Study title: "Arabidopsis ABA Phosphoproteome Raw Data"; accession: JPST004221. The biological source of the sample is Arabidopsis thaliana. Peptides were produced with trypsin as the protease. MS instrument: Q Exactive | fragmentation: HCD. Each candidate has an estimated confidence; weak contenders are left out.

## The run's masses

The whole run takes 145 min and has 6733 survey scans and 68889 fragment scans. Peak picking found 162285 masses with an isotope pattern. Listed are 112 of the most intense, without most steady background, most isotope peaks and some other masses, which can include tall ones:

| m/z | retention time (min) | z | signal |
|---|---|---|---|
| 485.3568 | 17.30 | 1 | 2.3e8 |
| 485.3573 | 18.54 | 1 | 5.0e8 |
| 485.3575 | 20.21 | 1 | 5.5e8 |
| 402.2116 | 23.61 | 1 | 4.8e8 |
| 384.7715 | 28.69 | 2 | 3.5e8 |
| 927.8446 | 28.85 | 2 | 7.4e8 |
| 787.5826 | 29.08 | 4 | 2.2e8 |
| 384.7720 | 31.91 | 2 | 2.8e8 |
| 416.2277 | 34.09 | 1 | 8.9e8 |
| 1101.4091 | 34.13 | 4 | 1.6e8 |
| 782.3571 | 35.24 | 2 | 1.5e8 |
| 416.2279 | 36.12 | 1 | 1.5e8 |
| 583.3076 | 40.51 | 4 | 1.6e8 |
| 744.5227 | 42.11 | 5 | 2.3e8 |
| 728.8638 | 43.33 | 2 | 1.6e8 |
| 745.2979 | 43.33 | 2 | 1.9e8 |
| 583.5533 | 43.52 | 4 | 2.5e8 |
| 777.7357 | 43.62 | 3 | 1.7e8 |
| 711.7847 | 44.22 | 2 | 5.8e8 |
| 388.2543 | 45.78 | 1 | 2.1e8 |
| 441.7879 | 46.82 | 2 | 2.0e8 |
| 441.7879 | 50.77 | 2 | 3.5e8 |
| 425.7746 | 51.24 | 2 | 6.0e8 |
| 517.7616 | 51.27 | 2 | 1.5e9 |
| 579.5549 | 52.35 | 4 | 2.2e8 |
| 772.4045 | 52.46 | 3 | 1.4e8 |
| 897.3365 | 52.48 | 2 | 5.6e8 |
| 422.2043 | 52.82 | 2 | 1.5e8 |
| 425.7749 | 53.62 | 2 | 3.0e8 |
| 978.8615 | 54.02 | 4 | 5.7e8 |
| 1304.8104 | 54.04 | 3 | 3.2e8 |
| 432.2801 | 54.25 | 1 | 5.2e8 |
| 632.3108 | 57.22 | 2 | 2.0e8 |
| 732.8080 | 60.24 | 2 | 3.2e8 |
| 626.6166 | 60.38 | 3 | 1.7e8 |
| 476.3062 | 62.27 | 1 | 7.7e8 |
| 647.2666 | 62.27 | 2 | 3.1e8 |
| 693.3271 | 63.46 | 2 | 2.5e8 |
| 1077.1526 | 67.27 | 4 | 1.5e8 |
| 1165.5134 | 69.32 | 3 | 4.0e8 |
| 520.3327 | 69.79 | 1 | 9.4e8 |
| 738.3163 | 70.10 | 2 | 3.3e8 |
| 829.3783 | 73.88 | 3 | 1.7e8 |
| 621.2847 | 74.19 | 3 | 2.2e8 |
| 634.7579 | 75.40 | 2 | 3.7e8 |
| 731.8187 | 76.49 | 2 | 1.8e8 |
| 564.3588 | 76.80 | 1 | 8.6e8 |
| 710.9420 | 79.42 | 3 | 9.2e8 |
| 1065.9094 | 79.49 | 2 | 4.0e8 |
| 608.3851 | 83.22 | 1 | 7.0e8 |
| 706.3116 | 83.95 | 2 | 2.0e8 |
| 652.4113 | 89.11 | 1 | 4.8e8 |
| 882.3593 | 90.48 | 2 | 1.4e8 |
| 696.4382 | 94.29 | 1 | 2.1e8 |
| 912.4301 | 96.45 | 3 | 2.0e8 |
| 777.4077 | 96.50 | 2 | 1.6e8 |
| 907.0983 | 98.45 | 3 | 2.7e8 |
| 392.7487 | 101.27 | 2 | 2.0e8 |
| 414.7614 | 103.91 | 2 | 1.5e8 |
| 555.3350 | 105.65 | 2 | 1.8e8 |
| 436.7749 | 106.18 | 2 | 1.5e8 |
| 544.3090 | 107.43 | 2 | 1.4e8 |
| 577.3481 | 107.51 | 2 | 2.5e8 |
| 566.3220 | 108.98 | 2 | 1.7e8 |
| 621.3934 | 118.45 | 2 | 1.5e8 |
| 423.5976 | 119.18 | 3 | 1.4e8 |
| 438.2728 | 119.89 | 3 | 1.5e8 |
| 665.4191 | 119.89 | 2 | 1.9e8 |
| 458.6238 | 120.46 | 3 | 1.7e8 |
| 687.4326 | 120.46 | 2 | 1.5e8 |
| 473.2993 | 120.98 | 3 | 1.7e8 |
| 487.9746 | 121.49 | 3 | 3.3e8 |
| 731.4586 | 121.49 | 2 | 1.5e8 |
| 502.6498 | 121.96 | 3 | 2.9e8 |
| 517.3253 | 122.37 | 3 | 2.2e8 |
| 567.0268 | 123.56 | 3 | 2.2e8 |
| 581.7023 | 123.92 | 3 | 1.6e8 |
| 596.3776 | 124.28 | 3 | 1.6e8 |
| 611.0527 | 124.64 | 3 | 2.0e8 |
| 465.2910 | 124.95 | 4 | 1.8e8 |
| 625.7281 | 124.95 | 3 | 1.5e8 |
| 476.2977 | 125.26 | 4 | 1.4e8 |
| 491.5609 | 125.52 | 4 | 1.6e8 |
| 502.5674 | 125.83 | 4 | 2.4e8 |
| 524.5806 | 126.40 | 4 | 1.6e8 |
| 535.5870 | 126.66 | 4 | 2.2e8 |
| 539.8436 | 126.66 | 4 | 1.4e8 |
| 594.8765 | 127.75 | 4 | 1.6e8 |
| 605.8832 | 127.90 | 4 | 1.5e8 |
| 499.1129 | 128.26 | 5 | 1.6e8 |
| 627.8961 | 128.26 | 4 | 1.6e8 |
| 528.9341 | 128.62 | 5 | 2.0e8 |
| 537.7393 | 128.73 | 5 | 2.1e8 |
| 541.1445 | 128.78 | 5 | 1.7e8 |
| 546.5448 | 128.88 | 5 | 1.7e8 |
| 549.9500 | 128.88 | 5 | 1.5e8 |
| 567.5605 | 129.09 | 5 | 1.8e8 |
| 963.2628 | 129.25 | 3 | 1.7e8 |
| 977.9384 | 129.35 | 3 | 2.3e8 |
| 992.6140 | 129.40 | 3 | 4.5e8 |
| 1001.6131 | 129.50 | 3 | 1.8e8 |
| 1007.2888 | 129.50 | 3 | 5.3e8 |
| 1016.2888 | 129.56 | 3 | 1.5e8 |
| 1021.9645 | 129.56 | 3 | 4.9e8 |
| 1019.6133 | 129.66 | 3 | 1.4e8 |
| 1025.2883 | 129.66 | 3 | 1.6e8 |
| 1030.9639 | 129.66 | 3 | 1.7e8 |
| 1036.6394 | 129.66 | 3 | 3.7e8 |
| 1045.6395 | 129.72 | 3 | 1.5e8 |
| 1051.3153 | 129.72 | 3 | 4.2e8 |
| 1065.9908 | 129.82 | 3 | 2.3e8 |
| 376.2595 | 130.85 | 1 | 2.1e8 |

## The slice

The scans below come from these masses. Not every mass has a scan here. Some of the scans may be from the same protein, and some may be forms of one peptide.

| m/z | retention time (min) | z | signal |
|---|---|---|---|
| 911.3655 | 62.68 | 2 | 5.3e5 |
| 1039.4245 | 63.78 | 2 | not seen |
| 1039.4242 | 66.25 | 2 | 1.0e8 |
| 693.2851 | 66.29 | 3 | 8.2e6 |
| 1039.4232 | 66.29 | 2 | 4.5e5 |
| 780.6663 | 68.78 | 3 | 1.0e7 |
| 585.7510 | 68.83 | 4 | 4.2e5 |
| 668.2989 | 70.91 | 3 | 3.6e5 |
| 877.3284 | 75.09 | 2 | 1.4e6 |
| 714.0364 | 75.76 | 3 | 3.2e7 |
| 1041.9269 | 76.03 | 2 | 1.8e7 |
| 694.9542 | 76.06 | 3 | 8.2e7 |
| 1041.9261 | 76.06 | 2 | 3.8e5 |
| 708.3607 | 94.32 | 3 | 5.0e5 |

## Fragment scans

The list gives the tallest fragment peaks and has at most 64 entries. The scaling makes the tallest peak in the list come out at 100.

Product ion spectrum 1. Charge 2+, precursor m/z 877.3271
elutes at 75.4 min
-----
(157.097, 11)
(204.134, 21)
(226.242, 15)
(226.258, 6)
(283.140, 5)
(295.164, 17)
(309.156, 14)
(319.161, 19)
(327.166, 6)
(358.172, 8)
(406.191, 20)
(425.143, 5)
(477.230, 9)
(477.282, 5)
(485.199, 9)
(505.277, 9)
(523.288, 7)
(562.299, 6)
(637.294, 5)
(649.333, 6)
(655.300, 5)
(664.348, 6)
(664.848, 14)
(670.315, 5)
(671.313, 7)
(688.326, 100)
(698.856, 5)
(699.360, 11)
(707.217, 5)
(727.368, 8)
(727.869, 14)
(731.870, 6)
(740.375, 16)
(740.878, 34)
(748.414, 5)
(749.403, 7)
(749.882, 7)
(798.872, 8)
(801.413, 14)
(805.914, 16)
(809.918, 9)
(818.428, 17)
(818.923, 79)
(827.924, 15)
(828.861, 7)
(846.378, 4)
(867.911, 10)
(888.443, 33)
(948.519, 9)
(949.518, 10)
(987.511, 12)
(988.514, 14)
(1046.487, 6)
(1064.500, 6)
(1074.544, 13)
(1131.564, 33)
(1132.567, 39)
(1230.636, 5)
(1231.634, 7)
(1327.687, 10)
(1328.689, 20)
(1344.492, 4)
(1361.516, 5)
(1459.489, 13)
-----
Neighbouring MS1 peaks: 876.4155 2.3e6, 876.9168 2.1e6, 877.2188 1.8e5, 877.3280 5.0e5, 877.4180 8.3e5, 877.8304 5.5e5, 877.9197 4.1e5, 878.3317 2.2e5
Best candidate: AANTPAEYDS(+79.97)DDEYL
Estimated probability: 0.55
Other candidates: another sequence or form (prob. 0.45)
Annotation: y2 295.164, b4 358.172, b7 655.300, b13 1459.489, y3-H2O 406.191, b7-H2O 637.294, b13-H3PO4 1361.516

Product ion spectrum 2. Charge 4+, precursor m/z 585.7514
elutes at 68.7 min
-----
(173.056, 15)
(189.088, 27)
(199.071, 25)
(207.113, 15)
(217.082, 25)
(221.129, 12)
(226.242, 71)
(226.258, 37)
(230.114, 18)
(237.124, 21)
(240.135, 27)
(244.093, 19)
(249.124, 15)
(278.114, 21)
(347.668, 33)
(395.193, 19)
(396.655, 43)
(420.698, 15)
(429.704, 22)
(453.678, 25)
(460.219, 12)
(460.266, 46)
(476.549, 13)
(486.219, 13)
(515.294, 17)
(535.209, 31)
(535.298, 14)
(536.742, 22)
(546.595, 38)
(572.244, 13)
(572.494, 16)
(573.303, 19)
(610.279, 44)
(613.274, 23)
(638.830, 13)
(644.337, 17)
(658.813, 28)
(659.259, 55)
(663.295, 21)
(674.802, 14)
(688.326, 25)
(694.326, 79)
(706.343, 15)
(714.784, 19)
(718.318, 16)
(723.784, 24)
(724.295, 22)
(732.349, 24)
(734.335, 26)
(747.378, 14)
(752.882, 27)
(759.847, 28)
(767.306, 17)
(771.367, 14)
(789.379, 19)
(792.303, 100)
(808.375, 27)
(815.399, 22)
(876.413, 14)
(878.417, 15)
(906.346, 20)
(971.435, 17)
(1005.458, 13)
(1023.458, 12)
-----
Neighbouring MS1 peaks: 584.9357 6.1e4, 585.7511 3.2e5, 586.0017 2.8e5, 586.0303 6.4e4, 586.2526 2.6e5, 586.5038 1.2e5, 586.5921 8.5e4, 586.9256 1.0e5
Best candidate: EKYGLDTSEFTYNPSES(+79.97)HR
Estimated probability: 0.55
Other candidates: EKYGLDTSEFTYNPS(+79.97)ESHR (prob. 0.35)
Annotation (first sequence): y6 792.303, y6++ 396.655, y7 906.346, y7++ 453.678, y8++ 535.209, y10++ 659.259, y11++ 723.784, y12++ 767.306, b6 706.343, b9 1023.458, y6-H3PO4 694.326, y6-H3PO4++ 347.668, y7-H3PO4 808.375, y8-H3PO4 971.435, y8-H3PO4++ 486.219, y9-H3PO4++ 536.742, y10-H3PO4++ 610.279, y11-H3PO4++ 674.802, y11-H2O++ 714.784, y12-H3PO4++ 718.318, b2-H2O 240.135, b4-H2O 460.219, b5-H2O 573.303, b6-H2O 688.326, b7-H2O 789.379, b7-H2O++ 395.193, b8-H2O 876.413, b9-H2O 1005.458, internal-TS 189.088, internal-DT-H2O 199.071, internal-DT 217.082, internal-FT-CO 221.129, internal-FT 249.124, internal-YN 278.114

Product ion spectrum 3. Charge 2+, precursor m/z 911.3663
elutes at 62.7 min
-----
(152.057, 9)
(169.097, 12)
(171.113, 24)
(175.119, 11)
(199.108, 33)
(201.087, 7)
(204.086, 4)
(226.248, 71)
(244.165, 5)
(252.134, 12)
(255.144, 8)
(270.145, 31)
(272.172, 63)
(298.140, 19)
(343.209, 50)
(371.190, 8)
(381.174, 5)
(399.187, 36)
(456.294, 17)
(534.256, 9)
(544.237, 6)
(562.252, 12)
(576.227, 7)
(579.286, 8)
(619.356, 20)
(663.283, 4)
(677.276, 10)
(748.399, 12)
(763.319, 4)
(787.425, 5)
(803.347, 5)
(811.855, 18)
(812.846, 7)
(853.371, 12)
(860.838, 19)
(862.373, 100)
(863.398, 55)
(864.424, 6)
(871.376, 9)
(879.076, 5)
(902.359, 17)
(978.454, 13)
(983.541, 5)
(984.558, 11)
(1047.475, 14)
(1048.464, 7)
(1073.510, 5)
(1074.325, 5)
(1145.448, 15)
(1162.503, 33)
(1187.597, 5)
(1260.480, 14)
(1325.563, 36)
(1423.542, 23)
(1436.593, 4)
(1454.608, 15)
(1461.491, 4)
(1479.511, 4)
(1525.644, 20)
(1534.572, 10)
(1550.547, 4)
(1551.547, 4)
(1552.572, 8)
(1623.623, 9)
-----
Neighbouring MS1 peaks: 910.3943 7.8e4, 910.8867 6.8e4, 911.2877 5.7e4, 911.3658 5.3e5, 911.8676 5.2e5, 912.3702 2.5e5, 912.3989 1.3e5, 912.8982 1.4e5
Best candidate: TPAEYDS(+79.97)DDEYLAPR
Estimated probability: 0.99
Other candidates: nothing close
Annotation: y1 175.119, y2 272.172, y3 343.209, y4 456.294, y5 619.356, y6 748.399, y8 978.454, y9 1145.448, y10 1260.480, y11 1423.542, y12 1552.572, y13 1623.623, y14++ 860.838, b2 199.108, b3 270.145, b4 399.187, b5 562.252, b6 677.276, b9 1074.325, b12 1479.511, b13 1550.547, y2-NH3 255.144, y9-H3PO4 1047.475, y10-H3PO4 1162.503, y11-H3PO4 1325.563, y11-H3PO4++ 663.283, y12-H3PO4 1454.608, y12-H2O 1534.572, y13-H3PO4 1525.644, y13-H3PO4++ 763.319, y14-H3PO4++ 811.855, b3-H2O 252.134, b4-H2O 381.174, b5-H2O 544.237, a2 171.113, a4 371.190, a5 534.256, prec-H3PO4++ 862.373, prec-H2O++ 902.359, internal-PA 169.097, internal-AE 201.087, internal-PAE 298.140, internal-PAEYD 576.227, b13 isotope 1551.547

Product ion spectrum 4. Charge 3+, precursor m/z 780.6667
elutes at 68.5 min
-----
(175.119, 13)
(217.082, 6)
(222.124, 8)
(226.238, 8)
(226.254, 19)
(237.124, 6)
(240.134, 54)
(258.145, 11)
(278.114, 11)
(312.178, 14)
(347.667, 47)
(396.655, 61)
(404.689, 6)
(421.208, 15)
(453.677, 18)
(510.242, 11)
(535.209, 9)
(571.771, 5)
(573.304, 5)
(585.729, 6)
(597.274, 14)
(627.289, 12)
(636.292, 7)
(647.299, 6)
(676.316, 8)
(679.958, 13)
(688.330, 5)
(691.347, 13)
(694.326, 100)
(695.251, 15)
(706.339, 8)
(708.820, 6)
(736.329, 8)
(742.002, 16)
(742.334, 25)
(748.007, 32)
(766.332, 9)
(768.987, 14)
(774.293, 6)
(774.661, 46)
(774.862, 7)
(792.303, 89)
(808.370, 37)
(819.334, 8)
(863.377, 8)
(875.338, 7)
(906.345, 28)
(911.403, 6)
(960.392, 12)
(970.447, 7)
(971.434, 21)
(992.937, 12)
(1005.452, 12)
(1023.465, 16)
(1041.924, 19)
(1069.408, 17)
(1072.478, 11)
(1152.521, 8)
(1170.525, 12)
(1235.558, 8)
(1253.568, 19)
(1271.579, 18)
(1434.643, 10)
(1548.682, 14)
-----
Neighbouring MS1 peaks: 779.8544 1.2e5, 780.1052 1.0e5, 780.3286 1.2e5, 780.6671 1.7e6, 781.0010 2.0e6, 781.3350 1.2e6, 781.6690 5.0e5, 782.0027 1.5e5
Best candidate: EKYGLDTSEFTYNPSES(+79.97)HR
Estimated probability: 0.90
Other candidates: EKYGLDTSEFTYNPS(+79.97)ESHR (prob. 0.05)
Annotation (first sequence): y1 175.119, y2 312.178, y5 695.251, y6 792.303, y6++ 396.655, y7 906.345, y7++ 453.677, y8 1069.408, y8++ 535.209, y9++ 585.729, y14++ 875.338, y16++ 960.392, y17++ 1041.924, b2 258.145, b3 421.208, b6 706.339, b9 1023.465, b10 1170.525, b11 1271.579, b11++ 636.292, b12 1434.643, b13 1548.682, y4-H3PO4 510.242, y5-H3PO4 597.274, y6-H3PO4 694.326, y6-H2O 774.293, y6-H3PO4++ 347.667, y7-H3PO4 808.370, y7-H3PO4++ 404.689, y8-H3PO4 971.434, y9-H3PO4 1072.478, y16-H3PO4++ 911.403, y17-H3PO4++ 992.937, b2-H2O 240.134, b5-H2O 573.304, b6-H2O 688.330, b9-H2O 1005.452, b10-H2O 1152.521, b11-H2O 1253.568, b11-H2O++ 627.289, b12-H2O++ 708.820, b13-NH3++ 766.332, prec-H3PO4+++ 748.007, prec-H2O+++ 774.661, internal-DT 217.082, internal-YN 278.114

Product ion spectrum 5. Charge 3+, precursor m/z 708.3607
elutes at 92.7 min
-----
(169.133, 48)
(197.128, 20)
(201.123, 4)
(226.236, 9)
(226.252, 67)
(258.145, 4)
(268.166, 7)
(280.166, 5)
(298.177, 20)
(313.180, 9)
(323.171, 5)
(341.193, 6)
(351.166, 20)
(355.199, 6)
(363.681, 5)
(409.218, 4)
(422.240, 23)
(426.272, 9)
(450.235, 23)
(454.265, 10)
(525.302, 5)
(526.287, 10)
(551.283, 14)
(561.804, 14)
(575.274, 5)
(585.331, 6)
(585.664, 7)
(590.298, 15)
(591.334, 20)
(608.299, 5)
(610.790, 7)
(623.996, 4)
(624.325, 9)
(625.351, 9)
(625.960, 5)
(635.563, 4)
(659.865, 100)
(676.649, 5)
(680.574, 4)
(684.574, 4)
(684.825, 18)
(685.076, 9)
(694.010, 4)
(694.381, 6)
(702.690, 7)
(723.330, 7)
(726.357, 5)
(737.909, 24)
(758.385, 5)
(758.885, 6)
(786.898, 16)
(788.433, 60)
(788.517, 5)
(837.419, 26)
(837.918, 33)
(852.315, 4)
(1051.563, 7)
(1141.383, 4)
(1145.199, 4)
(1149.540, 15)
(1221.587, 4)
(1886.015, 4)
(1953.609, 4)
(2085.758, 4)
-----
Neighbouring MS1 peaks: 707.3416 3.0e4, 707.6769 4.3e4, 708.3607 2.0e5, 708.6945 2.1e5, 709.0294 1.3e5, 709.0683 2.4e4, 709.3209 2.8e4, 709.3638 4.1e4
Best candidate: (-17.03)-QAAPVTGVPVAPTLDQRPS(+79.97)R
Estimated probability: 0.90
Other candidates: nothing close
Annotation: y5 723.330, y9 1149.540, y9++ 575.274, y10++ 610.790, y13++ 758.385, y14++ 786.898, y15++ 837.419, b4 351.166, b5 450.235, b6 551.283, b7 608.299, y3-H3PO4 341.193, y5-H3PO4 625.351, y5-H3PO4++ 313.180, y9-H3PO4 1051.563, y9-H3PO4++ 526.287, y10-H3PO4++ 561.804, y12-H3PO4++ 659.865, y14-H3PO4++ 737.909, y15-H3PO4++ 788.433, b7-H2O 590.298, a4 323.171, a5 422.240, prec-NH3+++ 702.690, internal-PV-CO 169.133, internal-PV 197.128, internal-VT 201.123, internal-VTG 258.145, internal-APV 268.166, internal-PVT-H2O 280.166, internal-PVT 298.177, internal-PVTG 355.199, internal-PVTGV 454.265, y13++ isotope 758.885, y15++ isotope 837.918

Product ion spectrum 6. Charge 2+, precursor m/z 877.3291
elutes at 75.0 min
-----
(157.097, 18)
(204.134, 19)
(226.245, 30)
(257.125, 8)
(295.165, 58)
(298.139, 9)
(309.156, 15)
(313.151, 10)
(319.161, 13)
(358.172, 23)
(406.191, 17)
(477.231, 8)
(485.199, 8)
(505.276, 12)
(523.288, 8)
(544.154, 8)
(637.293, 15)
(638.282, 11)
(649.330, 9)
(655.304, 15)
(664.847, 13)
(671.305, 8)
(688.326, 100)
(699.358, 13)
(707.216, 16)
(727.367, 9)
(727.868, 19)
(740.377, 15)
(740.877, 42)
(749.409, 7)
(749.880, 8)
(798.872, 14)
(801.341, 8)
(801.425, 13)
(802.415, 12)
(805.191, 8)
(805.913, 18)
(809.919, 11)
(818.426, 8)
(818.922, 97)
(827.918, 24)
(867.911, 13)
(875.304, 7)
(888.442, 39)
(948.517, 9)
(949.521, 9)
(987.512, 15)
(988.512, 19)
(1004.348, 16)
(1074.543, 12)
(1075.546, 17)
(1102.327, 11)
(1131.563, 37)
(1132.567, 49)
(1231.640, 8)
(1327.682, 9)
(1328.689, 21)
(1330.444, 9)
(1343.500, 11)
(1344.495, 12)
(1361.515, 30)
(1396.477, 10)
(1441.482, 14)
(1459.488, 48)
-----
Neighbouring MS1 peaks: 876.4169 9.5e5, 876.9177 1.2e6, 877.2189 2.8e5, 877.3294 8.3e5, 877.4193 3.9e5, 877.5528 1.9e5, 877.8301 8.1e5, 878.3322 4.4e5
Best candidate: AANTPAEYDS(+79.97)DDEYL
Estimated probability: 0.80
Other candidates: another sequence or form (prob. 0.20)
Annotation: y2 295.165, y11 1396.477, b3 257.125, b4 358.172, b7 655.304, b12 1330.444, b13 1459.488, b7-H2O 637.293, b7-NH3 638.282, b8-NH3 801.341, b13-H3PO4 1361.515, b13-H2O 1441.482, internal-PAE 298.139, internal-NTP 313.151

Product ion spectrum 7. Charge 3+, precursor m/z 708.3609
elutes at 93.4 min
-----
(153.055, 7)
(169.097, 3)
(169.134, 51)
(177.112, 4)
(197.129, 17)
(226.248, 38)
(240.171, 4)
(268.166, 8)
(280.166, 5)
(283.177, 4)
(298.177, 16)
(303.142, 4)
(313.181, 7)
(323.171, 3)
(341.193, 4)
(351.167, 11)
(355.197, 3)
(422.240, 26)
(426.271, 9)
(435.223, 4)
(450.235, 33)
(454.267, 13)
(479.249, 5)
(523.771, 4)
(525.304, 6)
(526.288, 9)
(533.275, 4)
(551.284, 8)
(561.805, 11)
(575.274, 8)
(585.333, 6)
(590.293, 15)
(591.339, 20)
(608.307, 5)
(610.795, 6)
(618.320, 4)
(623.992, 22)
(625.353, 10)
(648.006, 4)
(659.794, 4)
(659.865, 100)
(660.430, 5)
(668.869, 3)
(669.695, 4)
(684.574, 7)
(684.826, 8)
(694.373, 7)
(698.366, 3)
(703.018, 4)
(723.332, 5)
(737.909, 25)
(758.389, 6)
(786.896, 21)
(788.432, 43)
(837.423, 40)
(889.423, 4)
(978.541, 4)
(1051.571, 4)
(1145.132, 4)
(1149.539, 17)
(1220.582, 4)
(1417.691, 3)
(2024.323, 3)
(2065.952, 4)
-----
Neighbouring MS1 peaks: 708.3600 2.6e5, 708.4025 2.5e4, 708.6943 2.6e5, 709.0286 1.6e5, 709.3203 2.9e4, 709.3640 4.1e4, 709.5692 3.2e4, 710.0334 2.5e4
Same precursor as scan 5. The peaks in common include that scan's b7, y5, y9, y9++, y10++, y13++, y14++ and y15++.
Best candidate: (-17.03)-QAAPVTGVPVAPTLDQRPS(+79.97)R
Estimated probability: 0.90
Other candidates: nothing close
Annotation: y5 723.332, y9 1149.539, y9++ 575.274, y10 1220.582, y10++ 610.795, y13++ 758.389, y14++ 786.896, y15++ 837.423, y17+++ 623.992, b4 351.167, b5 450.235, b6 551.284, b7 608.307, y3-H3PO4 341.193, y5-H3PO4 625.353, y5-H3PO4++ 313.181, y9-H3PO4 1051.571, y9-H3PO4++ 526.288, y10-H3PO4++ 561.805, y12-H3PO4++ 659.865, y14-H3PO4++ 737.909, y15-H3PO4++ 788.432, b6-H2O 533.275, b7-H2O 590.293, a4 323.171, a5 422.240, internal-AP 169.097, internal-PV-CO 169.134, internal-PV 197.129, internal-APV 268.166, internal-PVT-H2O 280.166, internal-PVT 298.177, internal-PVTG 355.197, internal-PVTGV 454.267

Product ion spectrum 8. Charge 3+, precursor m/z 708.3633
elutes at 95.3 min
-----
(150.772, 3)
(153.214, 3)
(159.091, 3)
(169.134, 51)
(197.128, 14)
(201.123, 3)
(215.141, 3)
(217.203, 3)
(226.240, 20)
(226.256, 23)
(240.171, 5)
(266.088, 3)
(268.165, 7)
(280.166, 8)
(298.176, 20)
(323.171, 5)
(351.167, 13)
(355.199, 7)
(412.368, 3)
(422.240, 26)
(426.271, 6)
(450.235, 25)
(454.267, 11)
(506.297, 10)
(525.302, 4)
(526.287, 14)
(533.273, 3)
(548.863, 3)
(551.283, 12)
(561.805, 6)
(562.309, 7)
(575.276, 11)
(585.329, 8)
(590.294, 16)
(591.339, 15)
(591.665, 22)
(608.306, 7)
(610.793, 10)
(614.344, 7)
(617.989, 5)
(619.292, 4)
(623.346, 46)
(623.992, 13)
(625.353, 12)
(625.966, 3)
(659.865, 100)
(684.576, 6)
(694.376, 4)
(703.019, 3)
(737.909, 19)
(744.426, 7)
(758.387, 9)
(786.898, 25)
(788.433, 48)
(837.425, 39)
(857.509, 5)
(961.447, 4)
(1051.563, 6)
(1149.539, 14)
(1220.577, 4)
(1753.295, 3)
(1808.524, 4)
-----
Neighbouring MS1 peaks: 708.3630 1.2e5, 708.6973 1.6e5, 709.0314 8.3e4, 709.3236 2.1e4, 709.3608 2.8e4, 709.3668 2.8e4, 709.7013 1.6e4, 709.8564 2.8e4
Same precursor as scan 7, but 2 min later. The peaks in common include that scan's y9, y9++, y10, y10++, y13++, y14++, y15++ and y17+++.
Best candidate: (-17.03)-QAAPVTGVPVAPTLDQRPS(+79.97)R
Estimated probability: 0.85
Other candidates: another sequence or form (prob. 0.15)
Annotation: y9 1149.539, y9++ 575.276, y10 1220.577, y10++ 610.793, y13++ 758.387, y14++ 786.898, y15++ 837.425, y17+++ 623.992, b4 351.167, b5 450.235, b6 551.283, b7 608.306, y5-H3PO4 625.353, y9-H3PO4 1051.563, y9-H3PO4++ 526.287, y10-H3PO4++ 561.805, y12-H3PO4++ 659.865, y14-H3PO4++ 737.909, y15-H3PO4++ 788.433, b6-H2O 533.273, b7-H2O 590.294, a4 323.171, a5 422.240, internal-PV-CO 169.134, internal-PV 197.128, internal-VT 201.123, internal-TL 215.141, internal-APV 268.165, internal-PVT-H2O 280.166, internal-PVT 298.176, internal-PVTG 355.199, internal-PVTGV 454.267, y10-H3PO4++ isotope 562.309

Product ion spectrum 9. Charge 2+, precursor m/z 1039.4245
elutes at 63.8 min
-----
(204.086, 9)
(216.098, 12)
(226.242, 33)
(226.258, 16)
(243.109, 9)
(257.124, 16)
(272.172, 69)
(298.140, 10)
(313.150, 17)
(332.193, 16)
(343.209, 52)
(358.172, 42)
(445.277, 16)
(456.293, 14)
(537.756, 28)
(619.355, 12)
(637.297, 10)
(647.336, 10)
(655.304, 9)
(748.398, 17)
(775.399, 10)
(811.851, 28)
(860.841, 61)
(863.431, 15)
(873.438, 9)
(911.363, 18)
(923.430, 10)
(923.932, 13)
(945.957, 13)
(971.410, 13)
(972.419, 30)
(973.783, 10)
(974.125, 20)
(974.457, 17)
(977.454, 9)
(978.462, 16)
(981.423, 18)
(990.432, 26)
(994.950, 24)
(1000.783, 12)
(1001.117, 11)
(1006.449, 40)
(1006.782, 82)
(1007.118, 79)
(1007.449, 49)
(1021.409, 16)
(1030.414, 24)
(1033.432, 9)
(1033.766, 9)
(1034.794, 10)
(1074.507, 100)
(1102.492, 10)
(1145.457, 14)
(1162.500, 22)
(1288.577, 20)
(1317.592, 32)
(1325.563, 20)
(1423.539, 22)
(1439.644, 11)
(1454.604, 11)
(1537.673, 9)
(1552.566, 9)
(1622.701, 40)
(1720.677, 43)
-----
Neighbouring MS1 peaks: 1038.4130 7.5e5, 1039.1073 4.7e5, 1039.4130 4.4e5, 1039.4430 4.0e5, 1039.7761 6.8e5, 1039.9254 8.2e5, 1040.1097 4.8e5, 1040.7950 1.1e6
Relative to scan 3, the neutral mass is about 256.12 Da heavier. The peaks in common include scan 3's y3, y4, y5, y6, y8, y9, y11 and y14++. Moved by the same mass: that scan's b4 to 655.304 (b7 here).
Best candidate: AANTPAEYDS(+79.97)DDEYLAPR
Estimated probability: 0.99
Other candidates: nothing close
Annotation: y2 272.172, y3 343.209, y4 456.293, y5 619.355, y6 748.398, y7 863.431, y8 978.462, y9 1145.457, y11 1423.539, y14 1720.677, y14++ 860.841, y15++ 911.363, b3 257.124, b4 358.172, b7 655.304, y10-H3PO4 1162.500, y11-H3PO4 1325.563, y12-H3PO4 1454.604, y14-H3PO4 1622.701, y14-H3PO4++ 811.851, b7-H2O 637.297, prec-H3PO4++ 990.432, prec-H2O++ 1030.414, internal-NT 216.098, internal-PAE 298.140, internal-NTP 313.150

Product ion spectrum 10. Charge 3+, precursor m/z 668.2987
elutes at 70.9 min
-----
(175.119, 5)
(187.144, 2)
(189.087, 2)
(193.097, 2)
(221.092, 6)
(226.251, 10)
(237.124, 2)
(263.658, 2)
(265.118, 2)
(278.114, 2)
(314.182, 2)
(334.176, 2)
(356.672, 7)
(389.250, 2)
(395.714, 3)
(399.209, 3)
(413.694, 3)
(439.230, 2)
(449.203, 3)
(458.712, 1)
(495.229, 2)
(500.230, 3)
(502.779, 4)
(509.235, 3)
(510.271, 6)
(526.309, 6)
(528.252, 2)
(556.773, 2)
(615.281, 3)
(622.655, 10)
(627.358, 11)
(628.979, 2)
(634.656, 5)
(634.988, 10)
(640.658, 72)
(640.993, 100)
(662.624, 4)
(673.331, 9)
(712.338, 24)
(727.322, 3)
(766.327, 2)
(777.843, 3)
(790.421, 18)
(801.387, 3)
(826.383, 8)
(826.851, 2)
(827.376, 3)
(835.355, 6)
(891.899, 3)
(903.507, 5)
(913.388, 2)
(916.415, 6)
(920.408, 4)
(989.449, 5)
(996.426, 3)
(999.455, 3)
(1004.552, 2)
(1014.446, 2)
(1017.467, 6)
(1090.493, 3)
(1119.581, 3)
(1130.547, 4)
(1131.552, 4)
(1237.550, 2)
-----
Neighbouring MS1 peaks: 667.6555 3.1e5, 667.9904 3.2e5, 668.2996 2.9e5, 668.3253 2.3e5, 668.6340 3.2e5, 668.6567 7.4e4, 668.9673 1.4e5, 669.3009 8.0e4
Best candidate: YGLDTSEFTYNPSESHR
Estimated probability: 0.99
Other candidates: nothing close
Annotation: y1 175.119, y3 399.209, y4 528.252, y5 615.281, y6 712.338, y6++ 356.672, y7 826.383, y7++ 413.694, y8 989.449, y8++ 495.229, y9 1090.493, y10 1237.550, y12++ 727.322, y13++ 777.843, y14++ 835.355, y15++ 891.899, y16++ 920.408, b2 221.092, b3 334.176, b4 449.203, b7 766.327, b8 913.388, b9 1014.446, y14-NH3++ 826.851, b9-H2O 996.426, a2 193.097, prec-NH3+++ 662.624

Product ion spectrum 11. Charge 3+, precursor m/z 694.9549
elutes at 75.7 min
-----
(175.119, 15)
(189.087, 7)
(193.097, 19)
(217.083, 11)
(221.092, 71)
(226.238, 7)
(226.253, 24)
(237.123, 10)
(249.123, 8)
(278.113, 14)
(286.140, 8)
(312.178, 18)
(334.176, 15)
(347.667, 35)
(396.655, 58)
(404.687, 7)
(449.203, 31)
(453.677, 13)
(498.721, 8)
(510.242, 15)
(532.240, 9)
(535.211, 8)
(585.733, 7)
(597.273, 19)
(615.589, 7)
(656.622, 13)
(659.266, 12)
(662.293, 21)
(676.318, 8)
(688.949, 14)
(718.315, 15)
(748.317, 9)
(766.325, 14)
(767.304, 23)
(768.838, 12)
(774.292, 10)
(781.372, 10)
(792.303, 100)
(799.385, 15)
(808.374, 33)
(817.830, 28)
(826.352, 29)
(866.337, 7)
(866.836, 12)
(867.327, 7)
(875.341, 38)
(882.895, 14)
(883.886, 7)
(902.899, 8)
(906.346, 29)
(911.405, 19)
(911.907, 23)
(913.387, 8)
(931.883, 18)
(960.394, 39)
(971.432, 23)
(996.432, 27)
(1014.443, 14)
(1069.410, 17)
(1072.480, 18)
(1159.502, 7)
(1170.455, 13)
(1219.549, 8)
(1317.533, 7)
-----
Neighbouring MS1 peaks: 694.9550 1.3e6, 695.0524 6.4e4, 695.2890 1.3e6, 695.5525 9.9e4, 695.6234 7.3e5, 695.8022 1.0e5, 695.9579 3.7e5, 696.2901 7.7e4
Compared with scan 10, the neutral mass is about 79.97 Da heavier. Recurring here: scan 10's b2, b3, b4, b7, b8, b9 and y1. Moved by the same mass, divided by the ion's charge: scan 10's y6 to 792.303, y6++ to 396.655, y7 to 906.346, y7++ to 453.677, y8 to 1069.410.
Best candidate: YGLDTSEFTYNPSES(+79.97)HR
Estimated probability: 0.85
Other candidates: YGLDTSEFTYNPS(+79.97)ESHR (prob. 0.15)
Annotation (first sequence): y1 175.119, y2 312.178, y6 792.303, y6++ 396.655, y7 906.346, y7++ 453.677, y8 1069.410, y8++ 535.211, y9 1170.455, y9++ 585.733, y10 1317.533, y10++ 659.266, y12++ 767.304, y13++ 817.830, y14++ 875.341, y15++ 931.883, y16++ 960.394, b2 221.092, b3 334.176, b4 449.203, b7 766.325, b8 913.387, b9 1014.443, y4-H3PO4 510.242, y5-H3PO4 597.273, y6-H2O 774.292, y6-H3PO4++ 347.667, y7-H3PO4 808.374, y7-H3PO4++ 404.687, y8-H3PO4 971.432, y9-H3PO4 1072.480, y10-H3PO4 1219.549, y12-H3PO4++ 718.315, y13-H3PO4++ 768.838, y14-H3PO4++ 826.352, y14-H2O++ 866.337, y14-NH3++ 866.836, y15-H3PO4++ 882.895, y16-H3PO4++ 911.405, b5-H2O 532.240, b7-H2O 748.317, b9-H2O 996.432, b10-H2O 1159.502, a2 193.097, prec-H3PO4+++ 662.293, prec-H2O+++ 688.949, internal-TS 189.087, internal-DT 217.083, internal-FT 249.123, internal-YN 278.113, internal-GLD 286.140, y16-H3PO4++ isotope 911.907

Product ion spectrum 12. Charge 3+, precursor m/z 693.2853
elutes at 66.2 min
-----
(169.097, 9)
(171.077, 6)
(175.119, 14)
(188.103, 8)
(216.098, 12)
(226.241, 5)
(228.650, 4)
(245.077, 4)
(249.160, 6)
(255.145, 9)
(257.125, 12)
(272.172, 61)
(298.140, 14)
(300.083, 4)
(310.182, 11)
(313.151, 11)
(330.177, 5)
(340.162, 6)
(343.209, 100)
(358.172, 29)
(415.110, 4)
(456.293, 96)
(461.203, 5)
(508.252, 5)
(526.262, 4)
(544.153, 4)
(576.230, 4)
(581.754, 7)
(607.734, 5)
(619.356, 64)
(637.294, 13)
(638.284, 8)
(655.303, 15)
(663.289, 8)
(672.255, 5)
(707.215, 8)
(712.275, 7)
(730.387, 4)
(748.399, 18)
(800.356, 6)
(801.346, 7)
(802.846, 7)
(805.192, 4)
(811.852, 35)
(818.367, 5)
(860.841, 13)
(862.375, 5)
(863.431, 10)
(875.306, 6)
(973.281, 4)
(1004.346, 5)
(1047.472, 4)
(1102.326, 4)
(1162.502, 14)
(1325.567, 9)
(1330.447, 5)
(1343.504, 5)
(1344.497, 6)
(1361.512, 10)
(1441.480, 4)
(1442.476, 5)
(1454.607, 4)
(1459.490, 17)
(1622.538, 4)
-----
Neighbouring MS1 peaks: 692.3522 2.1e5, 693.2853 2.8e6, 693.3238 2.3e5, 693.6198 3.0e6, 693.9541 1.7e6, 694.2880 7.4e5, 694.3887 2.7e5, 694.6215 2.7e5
The same neutral mass as scan 9, at another charge, but 2 min later. Recurring here: scan 9's b7, y2, y3, y4, y5, y6, y7 and y14++.
Best candidate: AANTPAEYDS(+79.97)DDEYLAPR
Estimated probability: 0.99
Other candidates: nothing close
Annotation: y1 175.119, y2 272.172, y3 343.209, y4 456.293, y4++ 228.650, y5 619.356, y5++ 310.182, y6 748.399, y7 863.431, y11++ 712.275, y14++ 860.841, b3 257.125, b4 358.172, b6 526.262, b7 655.303, b8 818.367, b12 1330.447, b13 1459.490, y2-NH3 255.145, y6-H2O 730.387, y9-H3PO4 1047.472, y10-H3PO4 1162.502, y10-H3PO4++ 581.754, y11-H3PO4 1325.567, y11-H3PO4++ 663.289, y12-H3PO4 1454.607, y14-H3PO4++ 811.852, y15-H3PO4++ 862.375, b4-H2O 340.162, b6-H2O 508.252, b7-H2O 637.294, b7-NH3 638.284, b8-H2O 800.356, b8-NH3 801.346, b13-H3PO4 1361.512, b13-H2O 1441.480, b13-NH3 1442.476, a4 330.177, internal-PA 169.097, internal-NT-CO 188.103, internal-NT 216.098, internal-DE 245.077, internal-PAE 298.140, internal-NTP 313.151, internal-PAEY 461.203, internal-PAEYD 576.230

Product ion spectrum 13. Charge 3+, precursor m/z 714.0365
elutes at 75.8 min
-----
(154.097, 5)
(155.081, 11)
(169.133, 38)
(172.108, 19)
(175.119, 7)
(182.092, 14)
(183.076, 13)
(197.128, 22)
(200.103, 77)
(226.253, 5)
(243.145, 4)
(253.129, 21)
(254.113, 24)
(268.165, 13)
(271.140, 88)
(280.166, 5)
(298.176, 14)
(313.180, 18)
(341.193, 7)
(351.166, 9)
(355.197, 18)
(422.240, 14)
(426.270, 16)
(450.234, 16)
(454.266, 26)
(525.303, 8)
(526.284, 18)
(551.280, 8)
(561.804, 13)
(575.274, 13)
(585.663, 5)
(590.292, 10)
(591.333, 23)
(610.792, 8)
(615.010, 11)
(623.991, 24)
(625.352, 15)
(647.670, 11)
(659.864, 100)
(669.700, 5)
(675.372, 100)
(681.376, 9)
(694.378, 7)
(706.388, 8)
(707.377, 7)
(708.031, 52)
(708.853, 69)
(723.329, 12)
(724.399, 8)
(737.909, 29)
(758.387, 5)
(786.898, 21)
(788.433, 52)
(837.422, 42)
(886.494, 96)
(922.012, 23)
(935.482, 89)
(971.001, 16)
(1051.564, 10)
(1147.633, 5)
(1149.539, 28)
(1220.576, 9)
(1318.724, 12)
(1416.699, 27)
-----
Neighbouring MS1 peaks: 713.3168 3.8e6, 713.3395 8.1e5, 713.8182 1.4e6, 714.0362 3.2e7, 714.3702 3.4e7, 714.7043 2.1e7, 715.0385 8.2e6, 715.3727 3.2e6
Relative to scan 8, this peptide measures about 17.02 Da heavier. The peaks in common include that scan's y9, y9++, y10, y10++, y13++, y14++, y15++ and y17+++.
Best candidate: QAAPVTGVPVAPTLDQRPS(+79.97)R
Estimated probability: 0.99
Other candidates: nothing close
Annotation: y1 175.119, y5 723.329, y9 1149.539, y9++ 575.274, y10 1220.576, y10++ 610.792, y12 1416.699, y12++ 708.853, y13++ 758.387, y14++ 786.898, y15++ 837.422, y17++ 935.482, y17+++ 623.991, y18++ 971.001, y18+++ 647.670, b2 200.103, b3 271.140, b8 724.399, y3-H3PO4 341.193, y5-H3PO4 625.352, y5-H3PO4++ 313.180, y9-H3PO4 1051.564, y9-H3PO4++ 526.284, y10-H3PO4++ 561.804, y12-H3PO4 1318.724, y12-H3PO4++ 659.864, y14-H3PO4++ 737.909, y15-H3PO4++ 788.433, y17-H3PO4++ 886.494, y18-H3PO4++ 922.012, b2-H2O 182.092, b2-NH3 183.076, b3-H2O 253.129, b3-NH3 254.113, b4-NH3 351.166, b5-NH3 450.234, b6-NH3 551.280, b8-H2O 706.388, b8-NH3 707.377, a2 172.108, a3 243.145, prec-H3PO4+++ 681.376, prec-H2O+++ 708.031, internal-PV-CO 169.133, internal-PV 197.128, internal-APV 268.165, internal-PVT-H2O 280.166, internal-PVT 298.176, internal-PVTG 355.197, internal-PVTGV 454.266

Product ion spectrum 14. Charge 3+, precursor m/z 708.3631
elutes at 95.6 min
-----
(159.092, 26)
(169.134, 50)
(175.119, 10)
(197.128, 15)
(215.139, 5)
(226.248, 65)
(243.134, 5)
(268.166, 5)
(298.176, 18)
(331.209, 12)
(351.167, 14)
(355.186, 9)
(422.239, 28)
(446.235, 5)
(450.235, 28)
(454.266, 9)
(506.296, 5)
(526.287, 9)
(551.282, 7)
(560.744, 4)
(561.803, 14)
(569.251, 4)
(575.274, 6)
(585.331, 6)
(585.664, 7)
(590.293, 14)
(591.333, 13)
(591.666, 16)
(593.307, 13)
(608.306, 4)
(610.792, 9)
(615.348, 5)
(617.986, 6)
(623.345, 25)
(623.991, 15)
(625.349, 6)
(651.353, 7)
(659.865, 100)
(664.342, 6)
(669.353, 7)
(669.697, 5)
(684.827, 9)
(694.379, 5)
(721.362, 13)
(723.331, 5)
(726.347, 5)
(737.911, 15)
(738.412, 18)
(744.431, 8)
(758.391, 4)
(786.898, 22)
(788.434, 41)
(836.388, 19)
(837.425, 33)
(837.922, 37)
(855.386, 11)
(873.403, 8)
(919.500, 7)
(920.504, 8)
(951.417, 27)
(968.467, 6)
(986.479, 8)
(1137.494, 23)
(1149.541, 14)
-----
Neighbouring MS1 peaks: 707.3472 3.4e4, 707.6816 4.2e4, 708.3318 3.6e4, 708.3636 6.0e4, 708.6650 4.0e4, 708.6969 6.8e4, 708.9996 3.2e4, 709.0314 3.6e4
Same precursor as scan 8 and at about the same time. The peaks in common include scan 8's b7, y9, y9++, y10++, y13++, y14++, y15++ and y17+++.
Best candidate: (-17.03)-QAAPVTGVPVAPTLDQRPS(+79.97)R
Estimated probability: 0.90
Other candidates: nothing close
Annotation: y1 175.119, y5 723.331, y9 1149.541, y9++ 575.274, y10++ 610.792, y13++ 758.391, y14++ 786.898, y15++ 837.425, y17+++ 623.991, b4 351.167, b5 450.235, b6 551.282, b7 608.306, y5-H3PO4 625.349, y9-H3PO4++ 526.287, y10-H3PO4++ 561.803, y12-H3PO4++ 659.865, y14-H3PO4++ 737.911, y15-H3PO4++ 788.434, b7-H2O 590.293, a5 422.239, internal-APV 268.166, internal-PVT 298.176, internal-PVTGV 454.266, y14-H3PO4++ isotope 738.412, y15++ isotope 837.922

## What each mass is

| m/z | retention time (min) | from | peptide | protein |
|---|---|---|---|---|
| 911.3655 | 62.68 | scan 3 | TPAEYDS(+79.97)DDEYLAPR | TOM2A |
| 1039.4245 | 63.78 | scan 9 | AANTPAEYDS(+79.97)DDEYLAPR | TOM2A |
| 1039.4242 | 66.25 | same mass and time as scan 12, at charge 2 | AANTPAEYDS(+79.97)DDEYLAPR | TOM2A |
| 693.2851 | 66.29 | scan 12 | AANTPAEYDS(+79.97)DDEYLAPR | TOM2A |
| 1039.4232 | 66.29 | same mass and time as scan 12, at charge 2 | AANTPAEYDS(+79.97)DDEYLAPR | TOM2A |
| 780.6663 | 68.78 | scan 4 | EKYGLDTSEFTYNPSES(+79.97)HR (site uncertain) | TOM2A |
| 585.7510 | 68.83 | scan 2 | EKYGLDTSEFTYNPSES(+79.97)HR (site uncertain) | TOM2A |
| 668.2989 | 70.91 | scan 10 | YGLDTSEFTYNPSESHR | TOM2A |
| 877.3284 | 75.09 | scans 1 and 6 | AANTPAEYDS(+79.97)DDEYL (uncertain) | TOM2A, if the peptide is right |
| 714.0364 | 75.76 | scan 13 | QAAPVTGVPVAPTLDQRPS(+79.97)R | TOM2A |
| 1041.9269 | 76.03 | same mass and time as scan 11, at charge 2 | YGLDTSEFTYNPSES(+79.97)HR (site uncertain) | TOM2A |
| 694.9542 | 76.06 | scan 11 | YGLDTSEFTYNPSES(+79.97)HR (site uncertain) | TOM2A |
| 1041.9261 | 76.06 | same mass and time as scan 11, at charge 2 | YGLDTSEFTYNPSES(+79.97)HR (site uncertain) | TOM2A |
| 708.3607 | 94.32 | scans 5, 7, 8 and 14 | (-17.03)-QAAPVTGVPVAPTLDQRPS(+79.97)R | TOM2A |

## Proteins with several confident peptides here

- Scans 2, 3, 4, 5, 7, 8, 9, 10, 11, 12, 13 and 14: 5 peptides of Tobamovirus multiplication protein 2A (TOM2A, Q9C5W7). These scans cover residues 187-204, 215-234 and 244-262 of its 280 residues. Scans 1 and 6 may belong here too.